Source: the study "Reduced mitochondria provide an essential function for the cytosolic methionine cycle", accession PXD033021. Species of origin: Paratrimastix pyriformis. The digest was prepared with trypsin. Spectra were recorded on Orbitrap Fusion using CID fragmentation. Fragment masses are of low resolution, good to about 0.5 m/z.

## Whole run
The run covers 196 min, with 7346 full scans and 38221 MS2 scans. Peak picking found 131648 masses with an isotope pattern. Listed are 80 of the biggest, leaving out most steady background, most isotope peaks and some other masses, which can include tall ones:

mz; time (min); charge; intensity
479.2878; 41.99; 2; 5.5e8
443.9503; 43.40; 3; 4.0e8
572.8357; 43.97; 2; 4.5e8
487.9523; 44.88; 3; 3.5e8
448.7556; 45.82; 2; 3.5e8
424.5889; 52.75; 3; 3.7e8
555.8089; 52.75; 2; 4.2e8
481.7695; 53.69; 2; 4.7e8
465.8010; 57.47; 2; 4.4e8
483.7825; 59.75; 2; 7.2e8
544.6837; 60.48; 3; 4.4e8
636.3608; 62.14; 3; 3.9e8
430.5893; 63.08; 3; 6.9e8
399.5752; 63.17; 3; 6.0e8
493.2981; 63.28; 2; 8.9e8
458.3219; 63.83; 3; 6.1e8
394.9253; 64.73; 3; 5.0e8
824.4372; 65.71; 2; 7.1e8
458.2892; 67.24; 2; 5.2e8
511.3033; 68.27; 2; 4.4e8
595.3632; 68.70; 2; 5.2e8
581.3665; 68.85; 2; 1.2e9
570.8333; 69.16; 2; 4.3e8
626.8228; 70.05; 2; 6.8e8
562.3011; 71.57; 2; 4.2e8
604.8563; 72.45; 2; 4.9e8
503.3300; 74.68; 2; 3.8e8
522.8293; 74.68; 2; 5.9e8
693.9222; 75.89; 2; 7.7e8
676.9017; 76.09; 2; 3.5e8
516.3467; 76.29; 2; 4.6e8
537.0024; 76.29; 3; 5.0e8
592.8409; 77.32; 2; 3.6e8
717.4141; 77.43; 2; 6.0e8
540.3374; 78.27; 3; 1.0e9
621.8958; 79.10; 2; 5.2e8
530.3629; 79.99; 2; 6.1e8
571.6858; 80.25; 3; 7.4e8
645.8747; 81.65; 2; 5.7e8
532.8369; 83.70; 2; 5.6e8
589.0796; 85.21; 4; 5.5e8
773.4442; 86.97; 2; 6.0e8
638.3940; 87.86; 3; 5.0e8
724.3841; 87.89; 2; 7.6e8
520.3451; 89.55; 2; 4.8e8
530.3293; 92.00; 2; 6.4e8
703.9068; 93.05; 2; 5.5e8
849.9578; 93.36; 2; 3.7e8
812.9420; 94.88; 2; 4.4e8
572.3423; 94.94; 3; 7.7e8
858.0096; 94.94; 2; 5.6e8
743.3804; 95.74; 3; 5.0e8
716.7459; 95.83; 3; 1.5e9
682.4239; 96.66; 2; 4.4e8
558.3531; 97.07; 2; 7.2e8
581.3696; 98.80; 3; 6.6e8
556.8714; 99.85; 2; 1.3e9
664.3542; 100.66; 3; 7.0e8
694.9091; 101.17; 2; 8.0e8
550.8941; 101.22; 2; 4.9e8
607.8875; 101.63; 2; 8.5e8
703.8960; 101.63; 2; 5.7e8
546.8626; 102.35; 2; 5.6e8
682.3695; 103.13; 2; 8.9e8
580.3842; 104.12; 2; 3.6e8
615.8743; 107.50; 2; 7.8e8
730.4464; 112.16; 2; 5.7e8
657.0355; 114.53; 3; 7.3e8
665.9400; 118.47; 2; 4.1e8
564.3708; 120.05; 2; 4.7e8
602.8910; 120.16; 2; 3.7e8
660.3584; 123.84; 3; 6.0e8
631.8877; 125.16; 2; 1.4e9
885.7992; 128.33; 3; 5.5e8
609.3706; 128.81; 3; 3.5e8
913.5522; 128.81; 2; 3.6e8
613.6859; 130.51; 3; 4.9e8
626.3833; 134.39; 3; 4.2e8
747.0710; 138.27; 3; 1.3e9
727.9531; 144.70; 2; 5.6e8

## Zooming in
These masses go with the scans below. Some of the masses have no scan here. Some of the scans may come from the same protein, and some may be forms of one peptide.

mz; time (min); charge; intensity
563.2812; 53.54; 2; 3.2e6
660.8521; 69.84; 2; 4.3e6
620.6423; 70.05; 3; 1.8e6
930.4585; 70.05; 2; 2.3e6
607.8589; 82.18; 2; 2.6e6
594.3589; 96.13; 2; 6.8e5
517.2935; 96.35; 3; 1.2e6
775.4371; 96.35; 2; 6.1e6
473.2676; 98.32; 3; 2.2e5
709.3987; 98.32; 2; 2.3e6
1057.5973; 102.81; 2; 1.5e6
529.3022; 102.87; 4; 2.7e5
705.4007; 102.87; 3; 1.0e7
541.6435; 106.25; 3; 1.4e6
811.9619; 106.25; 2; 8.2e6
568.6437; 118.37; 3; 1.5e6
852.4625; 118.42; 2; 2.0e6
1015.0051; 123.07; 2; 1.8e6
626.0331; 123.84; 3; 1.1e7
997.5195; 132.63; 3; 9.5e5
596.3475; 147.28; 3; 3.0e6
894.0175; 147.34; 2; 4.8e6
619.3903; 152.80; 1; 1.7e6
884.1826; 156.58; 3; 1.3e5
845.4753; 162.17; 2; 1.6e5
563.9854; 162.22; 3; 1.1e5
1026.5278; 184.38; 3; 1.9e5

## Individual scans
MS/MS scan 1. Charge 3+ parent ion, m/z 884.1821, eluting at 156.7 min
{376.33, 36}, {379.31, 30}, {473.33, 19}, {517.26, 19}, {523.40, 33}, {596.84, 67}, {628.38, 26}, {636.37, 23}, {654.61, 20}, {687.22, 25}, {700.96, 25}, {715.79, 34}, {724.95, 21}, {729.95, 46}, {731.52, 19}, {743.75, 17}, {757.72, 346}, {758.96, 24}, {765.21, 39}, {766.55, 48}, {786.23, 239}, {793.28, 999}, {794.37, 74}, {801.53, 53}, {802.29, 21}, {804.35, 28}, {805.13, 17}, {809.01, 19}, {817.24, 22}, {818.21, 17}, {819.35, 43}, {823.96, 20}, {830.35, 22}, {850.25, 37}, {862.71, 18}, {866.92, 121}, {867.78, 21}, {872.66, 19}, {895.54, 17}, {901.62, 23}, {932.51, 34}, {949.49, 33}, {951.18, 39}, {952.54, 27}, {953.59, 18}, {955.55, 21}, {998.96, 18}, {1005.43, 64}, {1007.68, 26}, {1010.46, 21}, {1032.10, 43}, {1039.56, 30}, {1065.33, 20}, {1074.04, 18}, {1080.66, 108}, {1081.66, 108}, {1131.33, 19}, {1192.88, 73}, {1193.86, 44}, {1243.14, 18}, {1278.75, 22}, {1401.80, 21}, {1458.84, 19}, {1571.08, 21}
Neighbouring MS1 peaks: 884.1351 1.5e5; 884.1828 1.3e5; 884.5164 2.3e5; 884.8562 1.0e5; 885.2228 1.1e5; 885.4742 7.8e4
What each peak is: y6 = 628.38, y12 = 1192.88, y12²⁺ = 596.84, y16 = 1571.08, y16²⁺ = 786.23, y17²⁺ = 850.25, b6 = 766.55, b7 = 952.54, b8 = 1080.66, b12 = 1458.84, b12²⁺ = 729.95, b17²⁺ = 955.55, y10-NH3 = 1007.68, b7 isotope = 953.59, y12 isotope = 1193.86
Best match: [TMT6plex]-GVPVAIWQPPALPAEGPLPATALR 90%

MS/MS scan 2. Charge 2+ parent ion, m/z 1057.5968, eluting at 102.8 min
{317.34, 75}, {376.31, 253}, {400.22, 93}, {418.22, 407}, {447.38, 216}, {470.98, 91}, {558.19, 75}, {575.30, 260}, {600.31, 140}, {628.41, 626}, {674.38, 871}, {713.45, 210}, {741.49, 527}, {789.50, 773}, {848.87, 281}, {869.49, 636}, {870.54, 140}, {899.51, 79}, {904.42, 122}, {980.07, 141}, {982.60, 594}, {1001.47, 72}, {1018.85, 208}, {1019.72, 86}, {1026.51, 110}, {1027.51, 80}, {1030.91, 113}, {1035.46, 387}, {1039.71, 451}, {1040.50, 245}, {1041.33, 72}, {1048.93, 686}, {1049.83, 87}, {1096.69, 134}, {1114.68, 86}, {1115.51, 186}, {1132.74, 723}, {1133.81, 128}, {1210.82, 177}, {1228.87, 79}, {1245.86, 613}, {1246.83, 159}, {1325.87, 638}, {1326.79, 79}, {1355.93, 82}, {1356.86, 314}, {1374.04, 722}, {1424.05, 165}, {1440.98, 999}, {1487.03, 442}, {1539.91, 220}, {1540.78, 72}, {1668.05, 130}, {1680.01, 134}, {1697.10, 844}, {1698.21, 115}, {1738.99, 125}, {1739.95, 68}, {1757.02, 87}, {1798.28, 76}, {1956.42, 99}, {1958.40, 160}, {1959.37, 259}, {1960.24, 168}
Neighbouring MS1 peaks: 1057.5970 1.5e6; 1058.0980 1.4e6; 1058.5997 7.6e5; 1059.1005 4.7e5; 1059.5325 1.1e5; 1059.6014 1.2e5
What each peak is: y1 = 376.31, y2 = 447.38, y3 = 575.30, y4 = 674.38, y5 = 789.50, y6 = 904.42, y7 = 1018.85, y8 = 1132.74, y9 = 1245.86, y10 = 1374.04, y11 = 1487.03, y13 = 1697.10, y14 = 1798.28, y14²⁺ = 899.51, b1 = 317.34, b2 = 418.22, b4 = 628.41, b5 = 741.49, b6 = 869.49, b7 = 982.60, b8 = 1096.69, b9 = 1210.82, b10 = 1325.87, b11 = 1440.98, b12 = 1539.91, b13 = 1668.05, b14 = 1738.99, y7-NH3 = 1001.47, y8-H2O = 1114.68, y8-NH3 = 1115.51, y9-NH3 = 1228.87, y13-NH3 = 1680.01, b2-H2O = 400.22, a4 = 600.31, a5 = 713.45, p-H2O²⁺ = 1048.93, b6 isotope = 870.54, y7 isotope = 1019.72, y8 isotope = 1133.81, y9 isotope = 1246.83, b10 isotope = 1326.79, b12 isotope = 1540.78, y13 isotope = 1698.21, b14 isotope = 1739.95
Best match: [TMT6plex]-STPLLQINNDDVQAK[TMT6plex] 99%

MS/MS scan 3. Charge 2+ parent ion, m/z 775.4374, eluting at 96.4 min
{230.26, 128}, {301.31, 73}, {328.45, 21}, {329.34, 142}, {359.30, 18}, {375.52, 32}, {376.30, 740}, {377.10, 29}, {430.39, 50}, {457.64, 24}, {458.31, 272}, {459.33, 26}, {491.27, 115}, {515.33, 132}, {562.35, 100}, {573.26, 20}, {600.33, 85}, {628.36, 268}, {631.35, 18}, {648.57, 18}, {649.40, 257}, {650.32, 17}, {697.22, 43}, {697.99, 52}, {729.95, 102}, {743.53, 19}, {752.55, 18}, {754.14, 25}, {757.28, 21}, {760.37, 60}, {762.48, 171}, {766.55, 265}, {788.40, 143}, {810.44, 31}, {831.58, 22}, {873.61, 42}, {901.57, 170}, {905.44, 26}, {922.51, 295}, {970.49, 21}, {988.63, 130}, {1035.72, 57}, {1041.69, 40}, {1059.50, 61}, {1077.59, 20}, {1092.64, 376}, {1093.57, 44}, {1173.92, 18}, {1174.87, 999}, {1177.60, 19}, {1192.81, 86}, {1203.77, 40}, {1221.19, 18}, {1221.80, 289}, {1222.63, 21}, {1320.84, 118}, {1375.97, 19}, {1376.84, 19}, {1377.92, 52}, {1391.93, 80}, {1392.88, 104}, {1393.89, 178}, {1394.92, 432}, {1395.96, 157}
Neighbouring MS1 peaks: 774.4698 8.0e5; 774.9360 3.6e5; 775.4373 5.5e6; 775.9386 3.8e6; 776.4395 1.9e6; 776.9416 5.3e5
What each peak is: y1 = 376.30, y2 = 491.27, y3 = 562.35, y4 = 649.40, y5 = 762.48, y6 = 922.51, y7 = 1035.72, y8 = 1092.64, y9 = 1221.80, b1 = 329.34, b2 = 458.31, b3 = 515.33, b4 = 628.36, b5 = 788.40, b6 = 901.57, b7 = 988.63, b8 = 1059.50, y1-NH3 = 359.30, y4-H2O = 631.35, y6-NH3 = 905.44, y9-H2O = 1203.77, b7-H2O = 970.49, b8-H2O = 1041.69, a1 = 301.31, a2 = 430.39, a4 = 600.33, a5 = 760.37, a6 = 873.61, p-H2O²⁺ = 766.55, b2 isotope = 459.33, y4 isotope = 650.32, y8 isotope = 1093.57, y9 isotope = 1222.63
Best match: [TMT6plex]-VEGLC[Carbamidomethyl]LSADK[TMT6plex] 99%

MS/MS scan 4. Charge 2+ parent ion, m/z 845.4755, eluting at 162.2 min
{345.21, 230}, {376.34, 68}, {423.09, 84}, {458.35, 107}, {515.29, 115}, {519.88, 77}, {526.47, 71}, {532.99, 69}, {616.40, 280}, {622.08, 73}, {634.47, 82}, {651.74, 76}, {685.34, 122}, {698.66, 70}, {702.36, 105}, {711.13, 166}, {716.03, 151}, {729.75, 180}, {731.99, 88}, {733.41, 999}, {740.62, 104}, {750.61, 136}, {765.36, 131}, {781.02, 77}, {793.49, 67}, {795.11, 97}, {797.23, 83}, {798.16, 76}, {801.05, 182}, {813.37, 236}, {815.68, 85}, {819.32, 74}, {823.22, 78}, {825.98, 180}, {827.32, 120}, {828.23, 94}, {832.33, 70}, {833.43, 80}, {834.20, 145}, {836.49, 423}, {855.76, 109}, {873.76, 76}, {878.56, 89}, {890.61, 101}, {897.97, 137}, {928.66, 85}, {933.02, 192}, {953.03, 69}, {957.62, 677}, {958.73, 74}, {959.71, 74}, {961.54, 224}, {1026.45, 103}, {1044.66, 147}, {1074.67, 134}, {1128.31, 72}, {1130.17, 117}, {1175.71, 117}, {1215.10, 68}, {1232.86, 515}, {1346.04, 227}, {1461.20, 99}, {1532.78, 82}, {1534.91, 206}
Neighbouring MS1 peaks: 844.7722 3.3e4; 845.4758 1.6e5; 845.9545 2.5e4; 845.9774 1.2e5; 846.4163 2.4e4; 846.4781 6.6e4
What each peak is: y7 = 733.41, y9 = 961.54, y10 = 1074.67, y12 = 1232.86, b1 = 345.21, b4 = 616.40, b7 = 957.62, b8 = 1044.66, b2 or y4 = 458.35, b3 or y5 = 515.29, y11 or b9 = 1175.71, p-H2O²⁺ = 836.49, b7 isotope = 958.73
Best match: [TMT6plex]-DLGTLLDSMGVALR 99%

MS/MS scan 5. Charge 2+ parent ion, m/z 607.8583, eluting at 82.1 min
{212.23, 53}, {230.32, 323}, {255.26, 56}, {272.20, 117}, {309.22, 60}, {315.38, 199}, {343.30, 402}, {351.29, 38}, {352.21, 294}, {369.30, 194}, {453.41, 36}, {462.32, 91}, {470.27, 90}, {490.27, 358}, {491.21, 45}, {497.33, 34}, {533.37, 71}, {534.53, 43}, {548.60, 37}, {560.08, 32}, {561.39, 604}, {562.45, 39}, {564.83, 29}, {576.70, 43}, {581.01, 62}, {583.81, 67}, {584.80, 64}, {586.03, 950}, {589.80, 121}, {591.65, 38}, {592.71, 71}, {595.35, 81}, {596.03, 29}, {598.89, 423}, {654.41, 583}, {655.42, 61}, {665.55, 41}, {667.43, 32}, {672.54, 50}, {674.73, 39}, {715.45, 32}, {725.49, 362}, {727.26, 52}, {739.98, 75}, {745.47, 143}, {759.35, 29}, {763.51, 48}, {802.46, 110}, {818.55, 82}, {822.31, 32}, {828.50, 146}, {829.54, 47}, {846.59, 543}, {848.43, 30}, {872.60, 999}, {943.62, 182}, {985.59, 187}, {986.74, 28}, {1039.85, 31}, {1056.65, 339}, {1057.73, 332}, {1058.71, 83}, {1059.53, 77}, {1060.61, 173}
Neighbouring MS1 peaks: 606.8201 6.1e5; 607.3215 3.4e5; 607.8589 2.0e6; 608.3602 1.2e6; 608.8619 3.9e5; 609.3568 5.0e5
What each peak is: y2 = 272.20, y3 = 369.30, y4 = 470.27, y6 = 654.41, y7 = 725.49, y8 = 872.60, b1 = 343.30, b2 = 490.27, b3 = 561.39, b5 = 745.47, b6 = 846.59, b7 = 943.62, y2-NH3 = 255.26, y3-H2O = 351.29, y3-NH3 = 352.21, b6-H2O = 828.50, a1 = 315.38, a2 = 462.32, a3 = 533.37, a6 = 818.55, p-H2O²⁺ = 598.89, b2 isotope = 491.21, b3 isotope = 562.45, y6 isotope = 655.42, b6-H2O isotope = 829.54
Best match: [TMT6plex]-LFAPSTPPR 99%

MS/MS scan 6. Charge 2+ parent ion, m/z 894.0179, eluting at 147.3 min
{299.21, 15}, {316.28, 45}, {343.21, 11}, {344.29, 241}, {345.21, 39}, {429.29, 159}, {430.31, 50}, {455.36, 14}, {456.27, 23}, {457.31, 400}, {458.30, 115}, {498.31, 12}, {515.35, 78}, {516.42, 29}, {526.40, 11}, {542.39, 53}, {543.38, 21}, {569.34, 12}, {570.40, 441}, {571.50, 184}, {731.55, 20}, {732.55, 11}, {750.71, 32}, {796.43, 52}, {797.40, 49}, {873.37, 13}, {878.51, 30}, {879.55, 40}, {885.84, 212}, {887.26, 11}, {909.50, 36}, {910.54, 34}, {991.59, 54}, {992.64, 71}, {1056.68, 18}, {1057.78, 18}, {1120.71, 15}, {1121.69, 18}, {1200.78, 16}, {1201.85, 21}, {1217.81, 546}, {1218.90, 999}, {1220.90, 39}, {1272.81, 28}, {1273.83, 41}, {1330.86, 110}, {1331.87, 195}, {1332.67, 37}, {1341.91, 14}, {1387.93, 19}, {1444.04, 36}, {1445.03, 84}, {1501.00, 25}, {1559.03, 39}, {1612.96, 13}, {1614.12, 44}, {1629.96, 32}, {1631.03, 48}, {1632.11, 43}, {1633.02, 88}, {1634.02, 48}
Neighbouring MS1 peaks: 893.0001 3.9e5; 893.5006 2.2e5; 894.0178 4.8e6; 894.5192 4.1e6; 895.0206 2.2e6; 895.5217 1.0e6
What each peak is: y4 = 515.35, y6 = 731.55, y7 = 878.51, y8 = 991.59, y10 = 1217.81, y11 = 1330.86, b1 = 344.29, b2 = 457.31, b3 = 570.40, b5 = 796.43, b6 = 909.50, b7 = 1056.68, b9 = 1272.81, b12 = 1612.96, a1 = 316.28, a2 = 429.29, a3 = 542.39, p-NH3²⁺ = 885.84, b2 isotope = 458.30, y4 isotope = 516.42, b3 isotope = 571.50, y6 isotope = 732.55
Best match: [TMT6plex]-NIIPEIFSENIIR 99%

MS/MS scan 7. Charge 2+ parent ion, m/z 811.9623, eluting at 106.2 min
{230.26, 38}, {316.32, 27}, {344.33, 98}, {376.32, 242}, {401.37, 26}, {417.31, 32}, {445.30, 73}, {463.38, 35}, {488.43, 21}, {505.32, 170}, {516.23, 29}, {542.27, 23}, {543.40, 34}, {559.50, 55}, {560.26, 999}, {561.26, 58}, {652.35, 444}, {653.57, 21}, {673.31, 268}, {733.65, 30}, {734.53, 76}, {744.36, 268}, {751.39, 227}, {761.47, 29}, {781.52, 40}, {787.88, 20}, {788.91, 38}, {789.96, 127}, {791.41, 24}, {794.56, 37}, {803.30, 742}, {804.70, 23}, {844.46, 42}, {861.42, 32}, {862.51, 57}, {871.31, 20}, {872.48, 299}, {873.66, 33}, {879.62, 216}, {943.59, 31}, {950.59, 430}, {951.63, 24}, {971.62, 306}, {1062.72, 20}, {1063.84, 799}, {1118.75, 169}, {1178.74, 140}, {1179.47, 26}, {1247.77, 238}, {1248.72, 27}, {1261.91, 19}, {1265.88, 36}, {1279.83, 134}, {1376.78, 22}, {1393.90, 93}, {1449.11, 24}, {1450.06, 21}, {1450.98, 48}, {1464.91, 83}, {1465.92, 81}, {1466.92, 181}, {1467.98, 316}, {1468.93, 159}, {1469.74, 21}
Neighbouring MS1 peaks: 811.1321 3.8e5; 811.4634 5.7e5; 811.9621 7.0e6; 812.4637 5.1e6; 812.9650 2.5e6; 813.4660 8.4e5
What each peak is: y1 = 376.32, y2 = 505.32, y3 = 652.35, y4 = 751.39, y5 = 879.62, y6 = 950.59, y7 = 1063.84, y8 = 1178.74, y9 = 1279.83, b1 = 344.33, b2 = 445.30, b3 = 560.26, b4 = 673.31, b5 = 744.36, b6 = 872.48, b7 = 971.62, b8 = 1118.75, b9 = 1247.77, y2-NH3 = 488.43, y4-NH3 = 734.53, y5-H2O = 861.42, y5-NH3 = 862.51, y9-H2O = 1261.91, b3-H2O = 542.27, b3-NH3 = 543.40, a1 = 316.32, a2 = 417.31, a6 = 844.46, a7 = 943.59, p-H2O²⁺ = 803.30, b3 isotope = 561.26, b6 isotope = 873.66, y6 isotope = 951.63, b9 isotope = 1248.72
Best match: [TMT6plex]-NTDIAQVFEK[TMT6plex] 99%

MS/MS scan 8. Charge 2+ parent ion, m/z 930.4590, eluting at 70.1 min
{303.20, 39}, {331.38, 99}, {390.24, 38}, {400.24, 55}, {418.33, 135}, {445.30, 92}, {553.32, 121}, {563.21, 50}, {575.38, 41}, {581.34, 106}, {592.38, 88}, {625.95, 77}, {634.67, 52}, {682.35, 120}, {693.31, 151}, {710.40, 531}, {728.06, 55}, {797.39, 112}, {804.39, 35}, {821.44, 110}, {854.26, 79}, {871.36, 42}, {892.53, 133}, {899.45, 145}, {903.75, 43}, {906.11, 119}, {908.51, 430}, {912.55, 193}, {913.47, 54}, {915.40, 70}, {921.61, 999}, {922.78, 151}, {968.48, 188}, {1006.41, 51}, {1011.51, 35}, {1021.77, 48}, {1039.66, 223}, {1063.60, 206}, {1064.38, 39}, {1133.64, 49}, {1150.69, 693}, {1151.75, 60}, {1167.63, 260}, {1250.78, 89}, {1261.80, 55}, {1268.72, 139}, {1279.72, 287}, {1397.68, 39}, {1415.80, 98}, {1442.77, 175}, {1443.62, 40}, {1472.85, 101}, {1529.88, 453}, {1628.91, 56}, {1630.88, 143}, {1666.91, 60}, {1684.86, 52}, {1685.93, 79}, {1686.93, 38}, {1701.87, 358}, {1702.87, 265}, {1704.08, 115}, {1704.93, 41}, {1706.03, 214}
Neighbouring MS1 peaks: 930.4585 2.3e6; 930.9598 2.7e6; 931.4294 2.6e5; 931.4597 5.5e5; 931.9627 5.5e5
What each peak is: y5 = 445.30, y6 = 592.38, y7 = 693.31, y8 = 821.44, y9 = 892.53, y11 = 1063.60, y12 = 1150.69, y13 = 1279.72, y14 = 1442.77, y15 = 1529.88, b2 = 418.33, b3 = 581.34, b4 = 710.40, b5 = 797.39, b7 = 968.48, b8 = 1039.66, b9 = 1167.63, b10 = 1268.72, b11 = 1415.80, b12 = 1472.85, b14 = 1628.91, b15 = 1685.93, y6-NH3 = 575.38, y8-NH3 = 804.39, y12-NH3 = 1133.64, y13-H2O = 1261.80, b2-H2O = 400.24, b10-H2O = 1250.78, b11-H2O = 1397.68, a1 = 303.20, a2 = 390.24, a3 = 553.32, a4 = 682.35, a8 = 1011.51, y3 or b1 = 331.38, p-H2O²⁺ = 921.61, y12 isotope = 1151.75, y14 isotope = 1443.62, b15 isotope = 1686.93
Best match: [TMT6plex]-TSYESGNAQTFGGVGR 99%

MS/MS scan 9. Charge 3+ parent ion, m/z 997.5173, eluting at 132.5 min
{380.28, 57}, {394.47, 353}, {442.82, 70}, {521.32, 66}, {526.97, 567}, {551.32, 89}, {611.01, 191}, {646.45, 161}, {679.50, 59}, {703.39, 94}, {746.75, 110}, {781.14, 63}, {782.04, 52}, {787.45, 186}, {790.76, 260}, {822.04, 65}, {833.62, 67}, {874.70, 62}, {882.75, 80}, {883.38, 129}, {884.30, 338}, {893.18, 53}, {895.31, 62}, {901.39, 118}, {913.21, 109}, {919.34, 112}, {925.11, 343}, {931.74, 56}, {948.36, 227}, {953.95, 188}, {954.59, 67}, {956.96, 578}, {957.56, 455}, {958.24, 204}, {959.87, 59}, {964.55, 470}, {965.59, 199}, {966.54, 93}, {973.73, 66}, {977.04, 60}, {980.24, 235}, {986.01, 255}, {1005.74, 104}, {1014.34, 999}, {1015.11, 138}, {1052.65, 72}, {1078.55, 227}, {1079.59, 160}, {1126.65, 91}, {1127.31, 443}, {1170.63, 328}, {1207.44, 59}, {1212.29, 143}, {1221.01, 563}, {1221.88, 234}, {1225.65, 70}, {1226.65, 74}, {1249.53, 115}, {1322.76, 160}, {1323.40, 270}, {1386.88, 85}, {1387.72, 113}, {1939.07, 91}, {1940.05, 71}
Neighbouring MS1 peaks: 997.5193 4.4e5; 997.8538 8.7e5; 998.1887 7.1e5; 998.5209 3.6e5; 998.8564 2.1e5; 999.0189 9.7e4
What each peak is: y6 = 551.32, y10 = 964.55, y11 = 1078.55, y12 = 1225.65, y19 = 1939.07, b3 = 787.45, b3²⁺ = 394.47, b4²⁺ = 442.82, b6 = 1052.65, b6²⁺ = 526.97, b8²⁺ = 611.01, b9²⁺ = 646.45, b10²⁺ = 703.39, b12²⁺ = 790.76, b13²⁺ = 883.38, b14²⁺ = 956.96, b15²⁺ = 1014.34, b17²⁺ = 1126.65, b19²⁺ = 1221.01, b20²⁺ = 1249.53, b21²⁺ = 1322.76, b23²⁺ = 1386.88, b10-H2O = 1387.72, b13-H2O²⁺ = 874.70, y10 isotope = 965.59, y11 isotope = 1079.59, y19 isotope = 1940.05
Best match: [TMT6plex]-K[TMT6plex]AEPPAPAANSSWFNPQSTGFGASL 99%

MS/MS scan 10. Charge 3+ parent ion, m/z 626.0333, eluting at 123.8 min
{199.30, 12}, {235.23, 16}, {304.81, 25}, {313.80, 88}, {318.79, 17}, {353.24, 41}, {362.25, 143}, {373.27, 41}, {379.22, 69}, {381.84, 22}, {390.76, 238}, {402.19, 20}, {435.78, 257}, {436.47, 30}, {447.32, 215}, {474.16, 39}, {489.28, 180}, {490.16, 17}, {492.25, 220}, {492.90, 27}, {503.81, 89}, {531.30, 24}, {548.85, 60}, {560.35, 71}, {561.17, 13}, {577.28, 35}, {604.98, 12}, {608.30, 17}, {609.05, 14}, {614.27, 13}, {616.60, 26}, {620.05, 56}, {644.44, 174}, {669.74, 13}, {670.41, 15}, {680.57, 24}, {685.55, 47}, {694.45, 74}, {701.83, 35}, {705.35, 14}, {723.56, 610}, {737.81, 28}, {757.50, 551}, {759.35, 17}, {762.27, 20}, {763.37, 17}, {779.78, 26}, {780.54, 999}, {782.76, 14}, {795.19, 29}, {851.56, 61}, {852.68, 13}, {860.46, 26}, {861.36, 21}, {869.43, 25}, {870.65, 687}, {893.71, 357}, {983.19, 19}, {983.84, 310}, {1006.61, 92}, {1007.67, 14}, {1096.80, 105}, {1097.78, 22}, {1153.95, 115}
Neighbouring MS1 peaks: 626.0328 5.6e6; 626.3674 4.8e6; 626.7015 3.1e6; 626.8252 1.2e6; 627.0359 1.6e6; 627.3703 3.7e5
What each peak is: y3 = 402.19, y4 = 489.28, y5²⁺ = 313.80, y6 = 723.56, y6²⁺ = 362.25, y7 = 780.54, y7²⁺ = 390.76, y8 = 893.71, y8²⁺ = 447.32, y9 = 1006.61, y9²⁺ = 503.81, y10²⁺ = 560.35, b2 = 474.16, b3 = 531.30, b4 = 644.44, b5 = 757.50, b6 = 870.65, b7 = 983.84, b7²⁺ = 492.25, b8 = 1096.80, b9 = 1153.95, b11²⁺ = 694.45, b13²⁺ = 795.19, b14²⁺ = 851.56, y7-H2O²⁺ = 381.84, b11-H2O²⁺ = 685.55, y4 isotope = 490.16, y9 isotope = 1007.67, b8 isotope = 1097.78
Best match: [TMT6plex]-EDGLLLLLGPHSNLR 99%

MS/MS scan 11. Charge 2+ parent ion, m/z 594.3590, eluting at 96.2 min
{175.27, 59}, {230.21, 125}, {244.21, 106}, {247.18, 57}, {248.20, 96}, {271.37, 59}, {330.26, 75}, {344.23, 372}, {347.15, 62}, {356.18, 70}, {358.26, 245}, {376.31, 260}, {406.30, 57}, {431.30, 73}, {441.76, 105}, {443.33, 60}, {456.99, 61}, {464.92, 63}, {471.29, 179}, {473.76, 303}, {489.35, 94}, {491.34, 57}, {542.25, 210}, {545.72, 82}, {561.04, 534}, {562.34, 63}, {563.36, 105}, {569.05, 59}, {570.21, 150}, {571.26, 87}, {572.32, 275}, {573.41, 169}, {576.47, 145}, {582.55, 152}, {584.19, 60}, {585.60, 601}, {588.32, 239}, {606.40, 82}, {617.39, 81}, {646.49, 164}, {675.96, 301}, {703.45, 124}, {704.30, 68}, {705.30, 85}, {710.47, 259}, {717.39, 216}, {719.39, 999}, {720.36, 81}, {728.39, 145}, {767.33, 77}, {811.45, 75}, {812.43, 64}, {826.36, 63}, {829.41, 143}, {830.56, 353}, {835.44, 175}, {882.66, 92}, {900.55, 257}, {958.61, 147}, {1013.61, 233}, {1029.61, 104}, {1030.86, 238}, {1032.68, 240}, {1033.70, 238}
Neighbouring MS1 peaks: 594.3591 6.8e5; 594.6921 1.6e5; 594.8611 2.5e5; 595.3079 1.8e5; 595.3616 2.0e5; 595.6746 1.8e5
What each peak is: y1 = 175.27, y5 = 646.49, y6 = 717.39, y7 = 830.56, b1 = 358.26, b2 = 471.29, b3 = 542.25, b4 = 728.39, b5 = 829.41, b6 = 900.55, b7 = 1013.61, b4-H2O = 710.47, b5-H2O = 811.45, a1 = 330.26, p-H2O²⁺ = 585.60
Best match: [TMT6plex]-QLAWTALR 99%

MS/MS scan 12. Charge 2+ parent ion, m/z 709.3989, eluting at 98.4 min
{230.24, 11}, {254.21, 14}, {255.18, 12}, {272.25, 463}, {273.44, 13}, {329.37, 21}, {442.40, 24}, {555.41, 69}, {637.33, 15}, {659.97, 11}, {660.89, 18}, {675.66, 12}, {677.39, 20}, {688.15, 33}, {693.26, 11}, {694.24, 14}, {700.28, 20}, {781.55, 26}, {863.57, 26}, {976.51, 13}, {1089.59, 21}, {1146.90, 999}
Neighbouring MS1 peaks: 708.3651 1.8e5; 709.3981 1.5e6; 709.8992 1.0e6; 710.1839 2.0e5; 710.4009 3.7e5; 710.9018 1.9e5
What each peak is: y2 = 272.25, y7 = 863.57, y9 = 1089.59, b1 = 329.37, b2 = 442.40, b3 = 555.41, b5 = 781.55, b8 = 1146.90, y2-H2O = 254.21, p-H2O²⁺ = 700.28
Best match: [TMT6plex]-VILPESYDPR 99%

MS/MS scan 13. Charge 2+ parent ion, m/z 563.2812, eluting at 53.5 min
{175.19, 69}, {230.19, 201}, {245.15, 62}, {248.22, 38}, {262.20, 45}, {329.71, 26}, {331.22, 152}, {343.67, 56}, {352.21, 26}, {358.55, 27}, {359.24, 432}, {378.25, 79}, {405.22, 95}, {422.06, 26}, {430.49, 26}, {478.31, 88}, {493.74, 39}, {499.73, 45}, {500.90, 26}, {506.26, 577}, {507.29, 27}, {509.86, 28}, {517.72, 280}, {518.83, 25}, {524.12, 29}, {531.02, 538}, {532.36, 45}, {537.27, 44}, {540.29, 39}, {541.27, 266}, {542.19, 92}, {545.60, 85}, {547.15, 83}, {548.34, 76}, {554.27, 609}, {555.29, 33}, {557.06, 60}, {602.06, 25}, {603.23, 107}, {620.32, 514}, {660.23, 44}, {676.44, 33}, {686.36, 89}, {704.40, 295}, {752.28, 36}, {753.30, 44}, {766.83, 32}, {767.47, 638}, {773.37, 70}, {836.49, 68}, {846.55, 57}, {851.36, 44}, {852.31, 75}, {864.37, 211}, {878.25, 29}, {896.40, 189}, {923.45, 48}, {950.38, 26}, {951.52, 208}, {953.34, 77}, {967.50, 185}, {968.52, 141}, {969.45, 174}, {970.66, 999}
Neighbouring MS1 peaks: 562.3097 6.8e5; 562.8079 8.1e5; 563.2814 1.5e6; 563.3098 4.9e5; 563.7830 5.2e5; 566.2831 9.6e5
What each peak is: y1 = 175.19, y2 = 262.20, y3 = 422.06, y5 = 620.32, y6 = 767.47, b1 = 359.24, b2 = 506.26, b4 = 704.40, b5 = 864.37, b6 = 951.52, y2-NH3 = 245.15, y3-NH3 = 405.22, b4-H2O = 686.36, b5-H2O = 846.55, a1 = 331.22, a2 = 478.31, a4 = 676.44, a5 = 836.49, a6 = 923.45, b3 or y5-NH3 = 603.23, p-H2O²⁺ = 554.27, b2 isotope = 507.29
Best match: [TMT6plex]-EFPTC[Carbamidomethyl]SR 99%

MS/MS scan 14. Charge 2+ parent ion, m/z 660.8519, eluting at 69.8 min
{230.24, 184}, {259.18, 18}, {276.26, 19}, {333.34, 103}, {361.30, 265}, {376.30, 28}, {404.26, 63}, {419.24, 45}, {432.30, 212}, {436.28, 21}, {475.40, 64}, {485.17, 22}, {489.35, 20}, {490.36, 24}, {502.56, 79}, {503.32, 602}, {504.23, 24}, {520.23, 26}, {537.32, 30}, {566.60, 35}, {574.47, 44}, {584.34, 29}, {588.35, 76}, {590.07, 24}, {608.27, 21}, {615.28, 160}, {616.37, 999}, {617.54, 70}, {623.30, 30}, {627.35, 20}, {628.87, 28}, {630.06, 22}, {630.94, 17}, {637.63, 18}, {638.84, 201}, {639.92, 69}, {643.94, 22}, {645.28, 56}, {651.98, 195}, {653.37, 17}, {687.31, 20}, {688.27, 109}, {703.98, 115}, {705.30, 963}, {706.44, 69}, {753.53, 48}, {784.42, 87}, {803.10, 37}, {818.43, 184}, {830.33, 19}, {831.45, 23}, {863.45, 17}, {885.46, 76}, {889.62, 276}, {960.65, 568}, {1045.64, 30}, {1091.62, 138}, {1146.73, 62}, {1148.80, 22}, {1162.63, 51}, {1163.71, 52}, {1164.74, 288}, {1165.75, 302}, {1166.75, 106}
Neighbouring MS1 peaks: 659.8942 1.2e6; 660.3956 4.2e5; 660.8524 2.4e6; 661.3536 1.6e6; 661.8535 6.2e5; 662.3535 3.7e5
What each peak is: y3 = 333.34, y7 = 705.30, y8 = 818.43, y9 = 889.62, b2 = 432.30, b3 = 503.32, b4 = 616.37, b10 = 1146.73, a2 = 404.26, a3 = 475.40, a4 = 588.35, p-H2O²⁺ = 651.98, b3 isotope = 504.23, b4 isotope = 617.54, y7 isotope = 706.44
Best match: [TMT6plex]-DSALAAETASR 95%

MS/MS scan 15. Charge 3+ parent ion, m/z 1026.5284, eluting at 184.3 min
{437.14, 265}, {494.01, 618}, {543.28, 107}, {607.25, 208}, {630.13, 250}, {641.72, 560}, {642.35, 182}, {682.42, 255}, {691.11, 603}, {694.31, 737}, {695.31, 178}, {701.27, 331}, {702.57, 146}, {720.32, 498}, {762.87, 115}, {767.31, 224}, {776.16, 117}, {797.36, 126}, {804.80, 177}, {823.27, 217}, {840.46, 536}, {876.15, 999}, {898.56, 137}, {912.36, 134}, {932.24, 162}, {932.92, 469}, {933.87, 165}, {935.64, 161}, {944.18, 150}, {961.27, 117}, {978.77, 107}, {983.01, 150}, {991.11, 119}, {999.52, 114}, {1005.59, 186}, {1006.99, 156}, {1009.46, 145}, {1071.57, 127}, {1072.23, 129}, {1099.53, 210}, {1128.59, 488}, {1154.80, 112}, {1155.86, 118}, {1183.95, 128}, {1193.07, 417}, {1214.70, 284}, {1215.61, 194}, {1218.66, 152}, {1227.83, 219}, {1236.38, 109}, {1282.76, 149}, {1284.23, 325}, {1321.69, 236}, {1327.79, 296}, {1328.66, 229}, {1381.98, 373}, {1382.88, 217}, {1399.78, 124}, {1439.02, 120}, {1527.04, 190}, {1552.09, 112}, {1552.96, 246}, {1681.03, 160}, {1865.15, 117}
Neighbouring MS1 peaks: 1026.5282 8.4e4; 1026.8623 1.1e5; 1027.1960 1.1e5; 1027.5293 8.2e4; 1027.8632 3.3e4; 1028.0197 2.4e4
What each peak is: y3 = 437.14, y4 = 494.01, y5 = 607.25, y6 = 694.31, y7 = 823.27, y9 = 1099.53, y10 = 1214.70, y11 = 1327.79, y17²⁺ = 898.56, b3 = 543.28, b5 = 701.27, b7 = 912.36, b11 = 1282.76, b12 = 1381.98, b15²⁺ = 804.80, b16²⁺ = 840.46, b17²⁺ = 876.15, b18²⁺ = 932.92, b20²⁺ = 1071.57, b21²⁺ = 1128.59, b22²⁺ = 1193.07, b23²⁺ = 1236.38, b25²⁺ = 1321.69, y6 isotope = 695.31, y10 isotope = 1215.61, y11 isotope = 1328.66, b12 isotope = 1382.88
Best match: [TMT6plex]-LEAGTPNIEGAVGLGAAIDYIESLGM[Oxidation]DR 99%

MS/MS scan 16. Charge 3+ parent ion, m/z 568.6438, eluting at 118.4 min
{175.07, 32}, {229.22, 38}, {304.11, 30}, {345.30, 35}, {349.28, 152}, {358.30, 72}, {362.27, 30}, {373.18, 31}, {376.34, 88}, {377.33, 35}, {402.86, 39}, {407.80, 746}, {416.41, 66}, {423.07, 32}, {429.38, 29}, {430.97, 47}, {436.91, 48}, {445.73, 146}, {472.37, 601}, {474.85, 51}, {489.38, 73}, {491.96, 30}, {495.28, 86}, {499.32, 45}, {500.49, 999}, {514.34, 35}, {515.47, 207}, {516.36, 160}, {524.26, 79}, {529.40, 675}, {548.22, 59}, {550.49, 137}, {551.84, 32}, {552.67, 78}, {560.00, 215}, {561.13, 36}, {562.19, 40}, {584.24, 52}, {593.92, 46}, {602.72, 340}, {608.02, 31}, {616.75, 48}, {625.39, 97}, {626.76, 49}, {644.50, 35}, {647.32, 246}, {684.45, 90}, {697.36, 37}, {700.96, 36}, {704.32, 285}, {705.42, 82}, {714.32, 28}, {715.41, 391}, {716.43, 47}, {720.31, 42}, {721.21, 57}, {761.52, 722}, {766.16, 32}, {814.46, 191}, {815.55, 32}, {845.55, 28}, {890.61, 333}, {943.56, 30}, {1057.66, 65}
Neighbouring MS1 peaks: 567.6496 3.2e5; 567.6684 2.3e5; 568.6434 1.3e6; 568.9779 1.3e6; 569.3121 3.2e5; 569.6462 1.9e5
What each peak is: y4 = 500.49, y5 = 647.32, y6 = 704.32, y7 = 761.52, y8 = 890.61, y8²⁺ = 445.73, y9²⁺ = 495.28, y10²⁺ = 551.84, b1 = 345.30, b2 = 416.41, b3 = 515.47, b5 = 715.41, b6 = 814.46, b7 = 943.56, b7²⁺ = 472.37, b9 = 1057.66, b9²⁺ = 529.40, b12²⁺ = 700.96, b10²⁺ or b4 = 602.72, y6 isotope = 705.42, b5 isotope = 716.43, b6 isotope = 815.55
Best match: [TMT6plex]-DAVSLVEGGFPVER 99%

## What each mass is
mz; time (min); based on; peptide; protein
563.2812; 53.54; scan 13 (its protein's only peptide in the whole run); [TMT6plex]-EFPTC[Carbamidomethyl]SR; Proteasome subunit alpha type (A0ABQ8UI99) (rests on one peptide)
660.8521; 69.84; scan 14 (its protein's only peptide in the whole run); [TMT6plex]-DSALAAETASR; Kinesin motor domain-containing protein (A0ABQ8UHS4) (rests on one peptide)
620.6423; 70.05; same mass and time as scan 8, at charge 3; [TMT6plex]-TSYESGNAQTFGGVGR; Carbohydrate kinase PfkB domain-containing protein (A0ABQ8UBI0)
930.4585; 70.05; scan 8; [TMT6plex]-TSYESGNAQTFGGVGR; Carbohydrate kinase PfkB domain-containing protein (A0ABQ8UBI0)
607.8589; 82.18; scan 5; [TMT6plex]-LFAPSTPPR; Carbohydrate kinase PfkB domain-containing protein (A0ABQ8UBI0)
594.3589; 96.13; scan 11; [TMT6plex]-QLAWTALR; Palmitoyltransferase (A0ABQ8UQ12)
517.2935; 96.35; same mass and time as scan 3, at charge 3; [TMT6plex]-VEGLC[Carbamidomethyl]LSADK[TMT6plex]; cysteine desulfurase (A0ABQ8UT33)
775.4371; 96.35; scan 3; [TMT6plex]-VEGLC[Carbamidomethyl]LSADK[TMT6plex]; cysteine desulfurase (A0ABQ8UT33)
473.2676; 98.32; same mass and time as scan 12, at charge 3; [TMT6plex]-VILPESYDPR; Cathepsin B2 cysteine protease (A0ABQ8UC18)
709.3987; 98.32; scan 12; [TMT6plex]-VILPESYDPR; Cathepsin B2 cysteine protease (A0ABQ8UC18)
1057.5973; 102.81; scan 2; [TMT6plex]-STPLLQINNDDVQAK[TMT6plex]; cysteine desulfurase (A0ABQ8UT33)
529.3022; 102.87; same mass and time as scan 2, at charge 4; [TMT6plex]-STPLLQINNDDVQAK[TMT6plex]; cysteine desulfurase (A0ABQ8UT33)
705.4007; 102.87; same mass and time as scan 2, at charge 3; [TMT6plex]-STPLLQINNDDVQAK[TMT6plex]; cysteine desulfurase (A0ABQ8UT33)
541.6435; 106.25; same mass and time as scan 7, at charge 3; [TMT6plex]-NTDIAQVFEK[TMT6plex]; cysteine desulfurase (A0ABQ8UT33)
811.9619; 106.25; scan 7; [TMT6plex]-NTDIAQVFEK[TMT6plex]; cysteine desulfurase (A0ABQ8UT33)
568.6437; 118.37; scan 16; [TMT6plex]-DAVSLVEGGFPVER; cysteine desulfurase (A0ABQ8UT33)
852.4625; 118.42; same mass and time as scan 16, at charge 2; [TMT6plex]-DAVSLVEGGFPVER; cysteine desulfurase (A0ABQ8UT33)
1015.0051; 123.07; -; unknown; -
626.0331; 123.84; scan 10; [TMT6plex]-EDGLLLLLGPHSNLR; cysteine desulfurase (A0ABQ8UT33)
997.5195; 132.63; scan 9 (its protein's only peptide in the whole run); [TMT6plex]-K[TMT6plex]AEPPAPAANSSWFNPQSTGFGASL; DUF4203 domain-containing protein (A0ABQ8UGZ8) (rests on one peptide)
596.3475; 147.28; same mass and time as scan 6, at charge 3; [TMT6plex]-NIIPEIFSENIIR; Palmitoyltransferase (A0ABQ8UQ12)
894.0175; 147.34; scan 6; [TMT6plex]-NIIPEIFSENIIR; Palmitoyltransferase (A0ABQ8UQ12)
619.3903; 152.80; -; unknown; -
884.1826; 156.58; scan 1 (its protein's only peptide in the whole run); [TMT6plex]-GVPVAIWQPPALPAEGPLPATALR; Histone H3 methyltransferase complex and RNA cleavage factor II complex (A0ABQ8UNM3) (rests on one peptide)
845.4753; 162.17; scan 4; [TMT6plex]-DLGTLLDSMGVALR; cysteine desulfurase (A0ABQ8UT33)
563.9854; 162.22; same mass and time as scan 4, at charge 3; [TMT6plex]-DLGTLLDSMGVALR; cysteine desulfurase (A0ABQ8UT33)
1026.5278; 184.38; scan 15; [TMT6plex]-LEAGTPNIEGAVGLGAAIDYIESLGM[Oxidation]DR; cysteine desulfurase (A0ABQ8UT33)

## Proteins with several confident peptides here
- Scans 2, 3, 4, 7, 10, 15 and 16: 7 peptides of cysteine desulfurase (PAPYR_904, A0ABQ8UT33). These scans cover residues 54-63, 364-388, 475-489, 586-599, 869-896 and 953-966 of its 1246 residues.
- Scans 5 and 8: 2 peptides of Carbohydrate kinase PfkB domain-containing protein (PAPYR_10544, A0ABQ8UBI0). These scans cover residues 68-83 and 95-103 of its 551 residues.
- Scans 6 and 11: 2 peptides of Palmitoyltransferase (PAPYR_4194, A0ABQ8UQ12). These scans cover residues 459-466 and 483-495 of its 724 residues.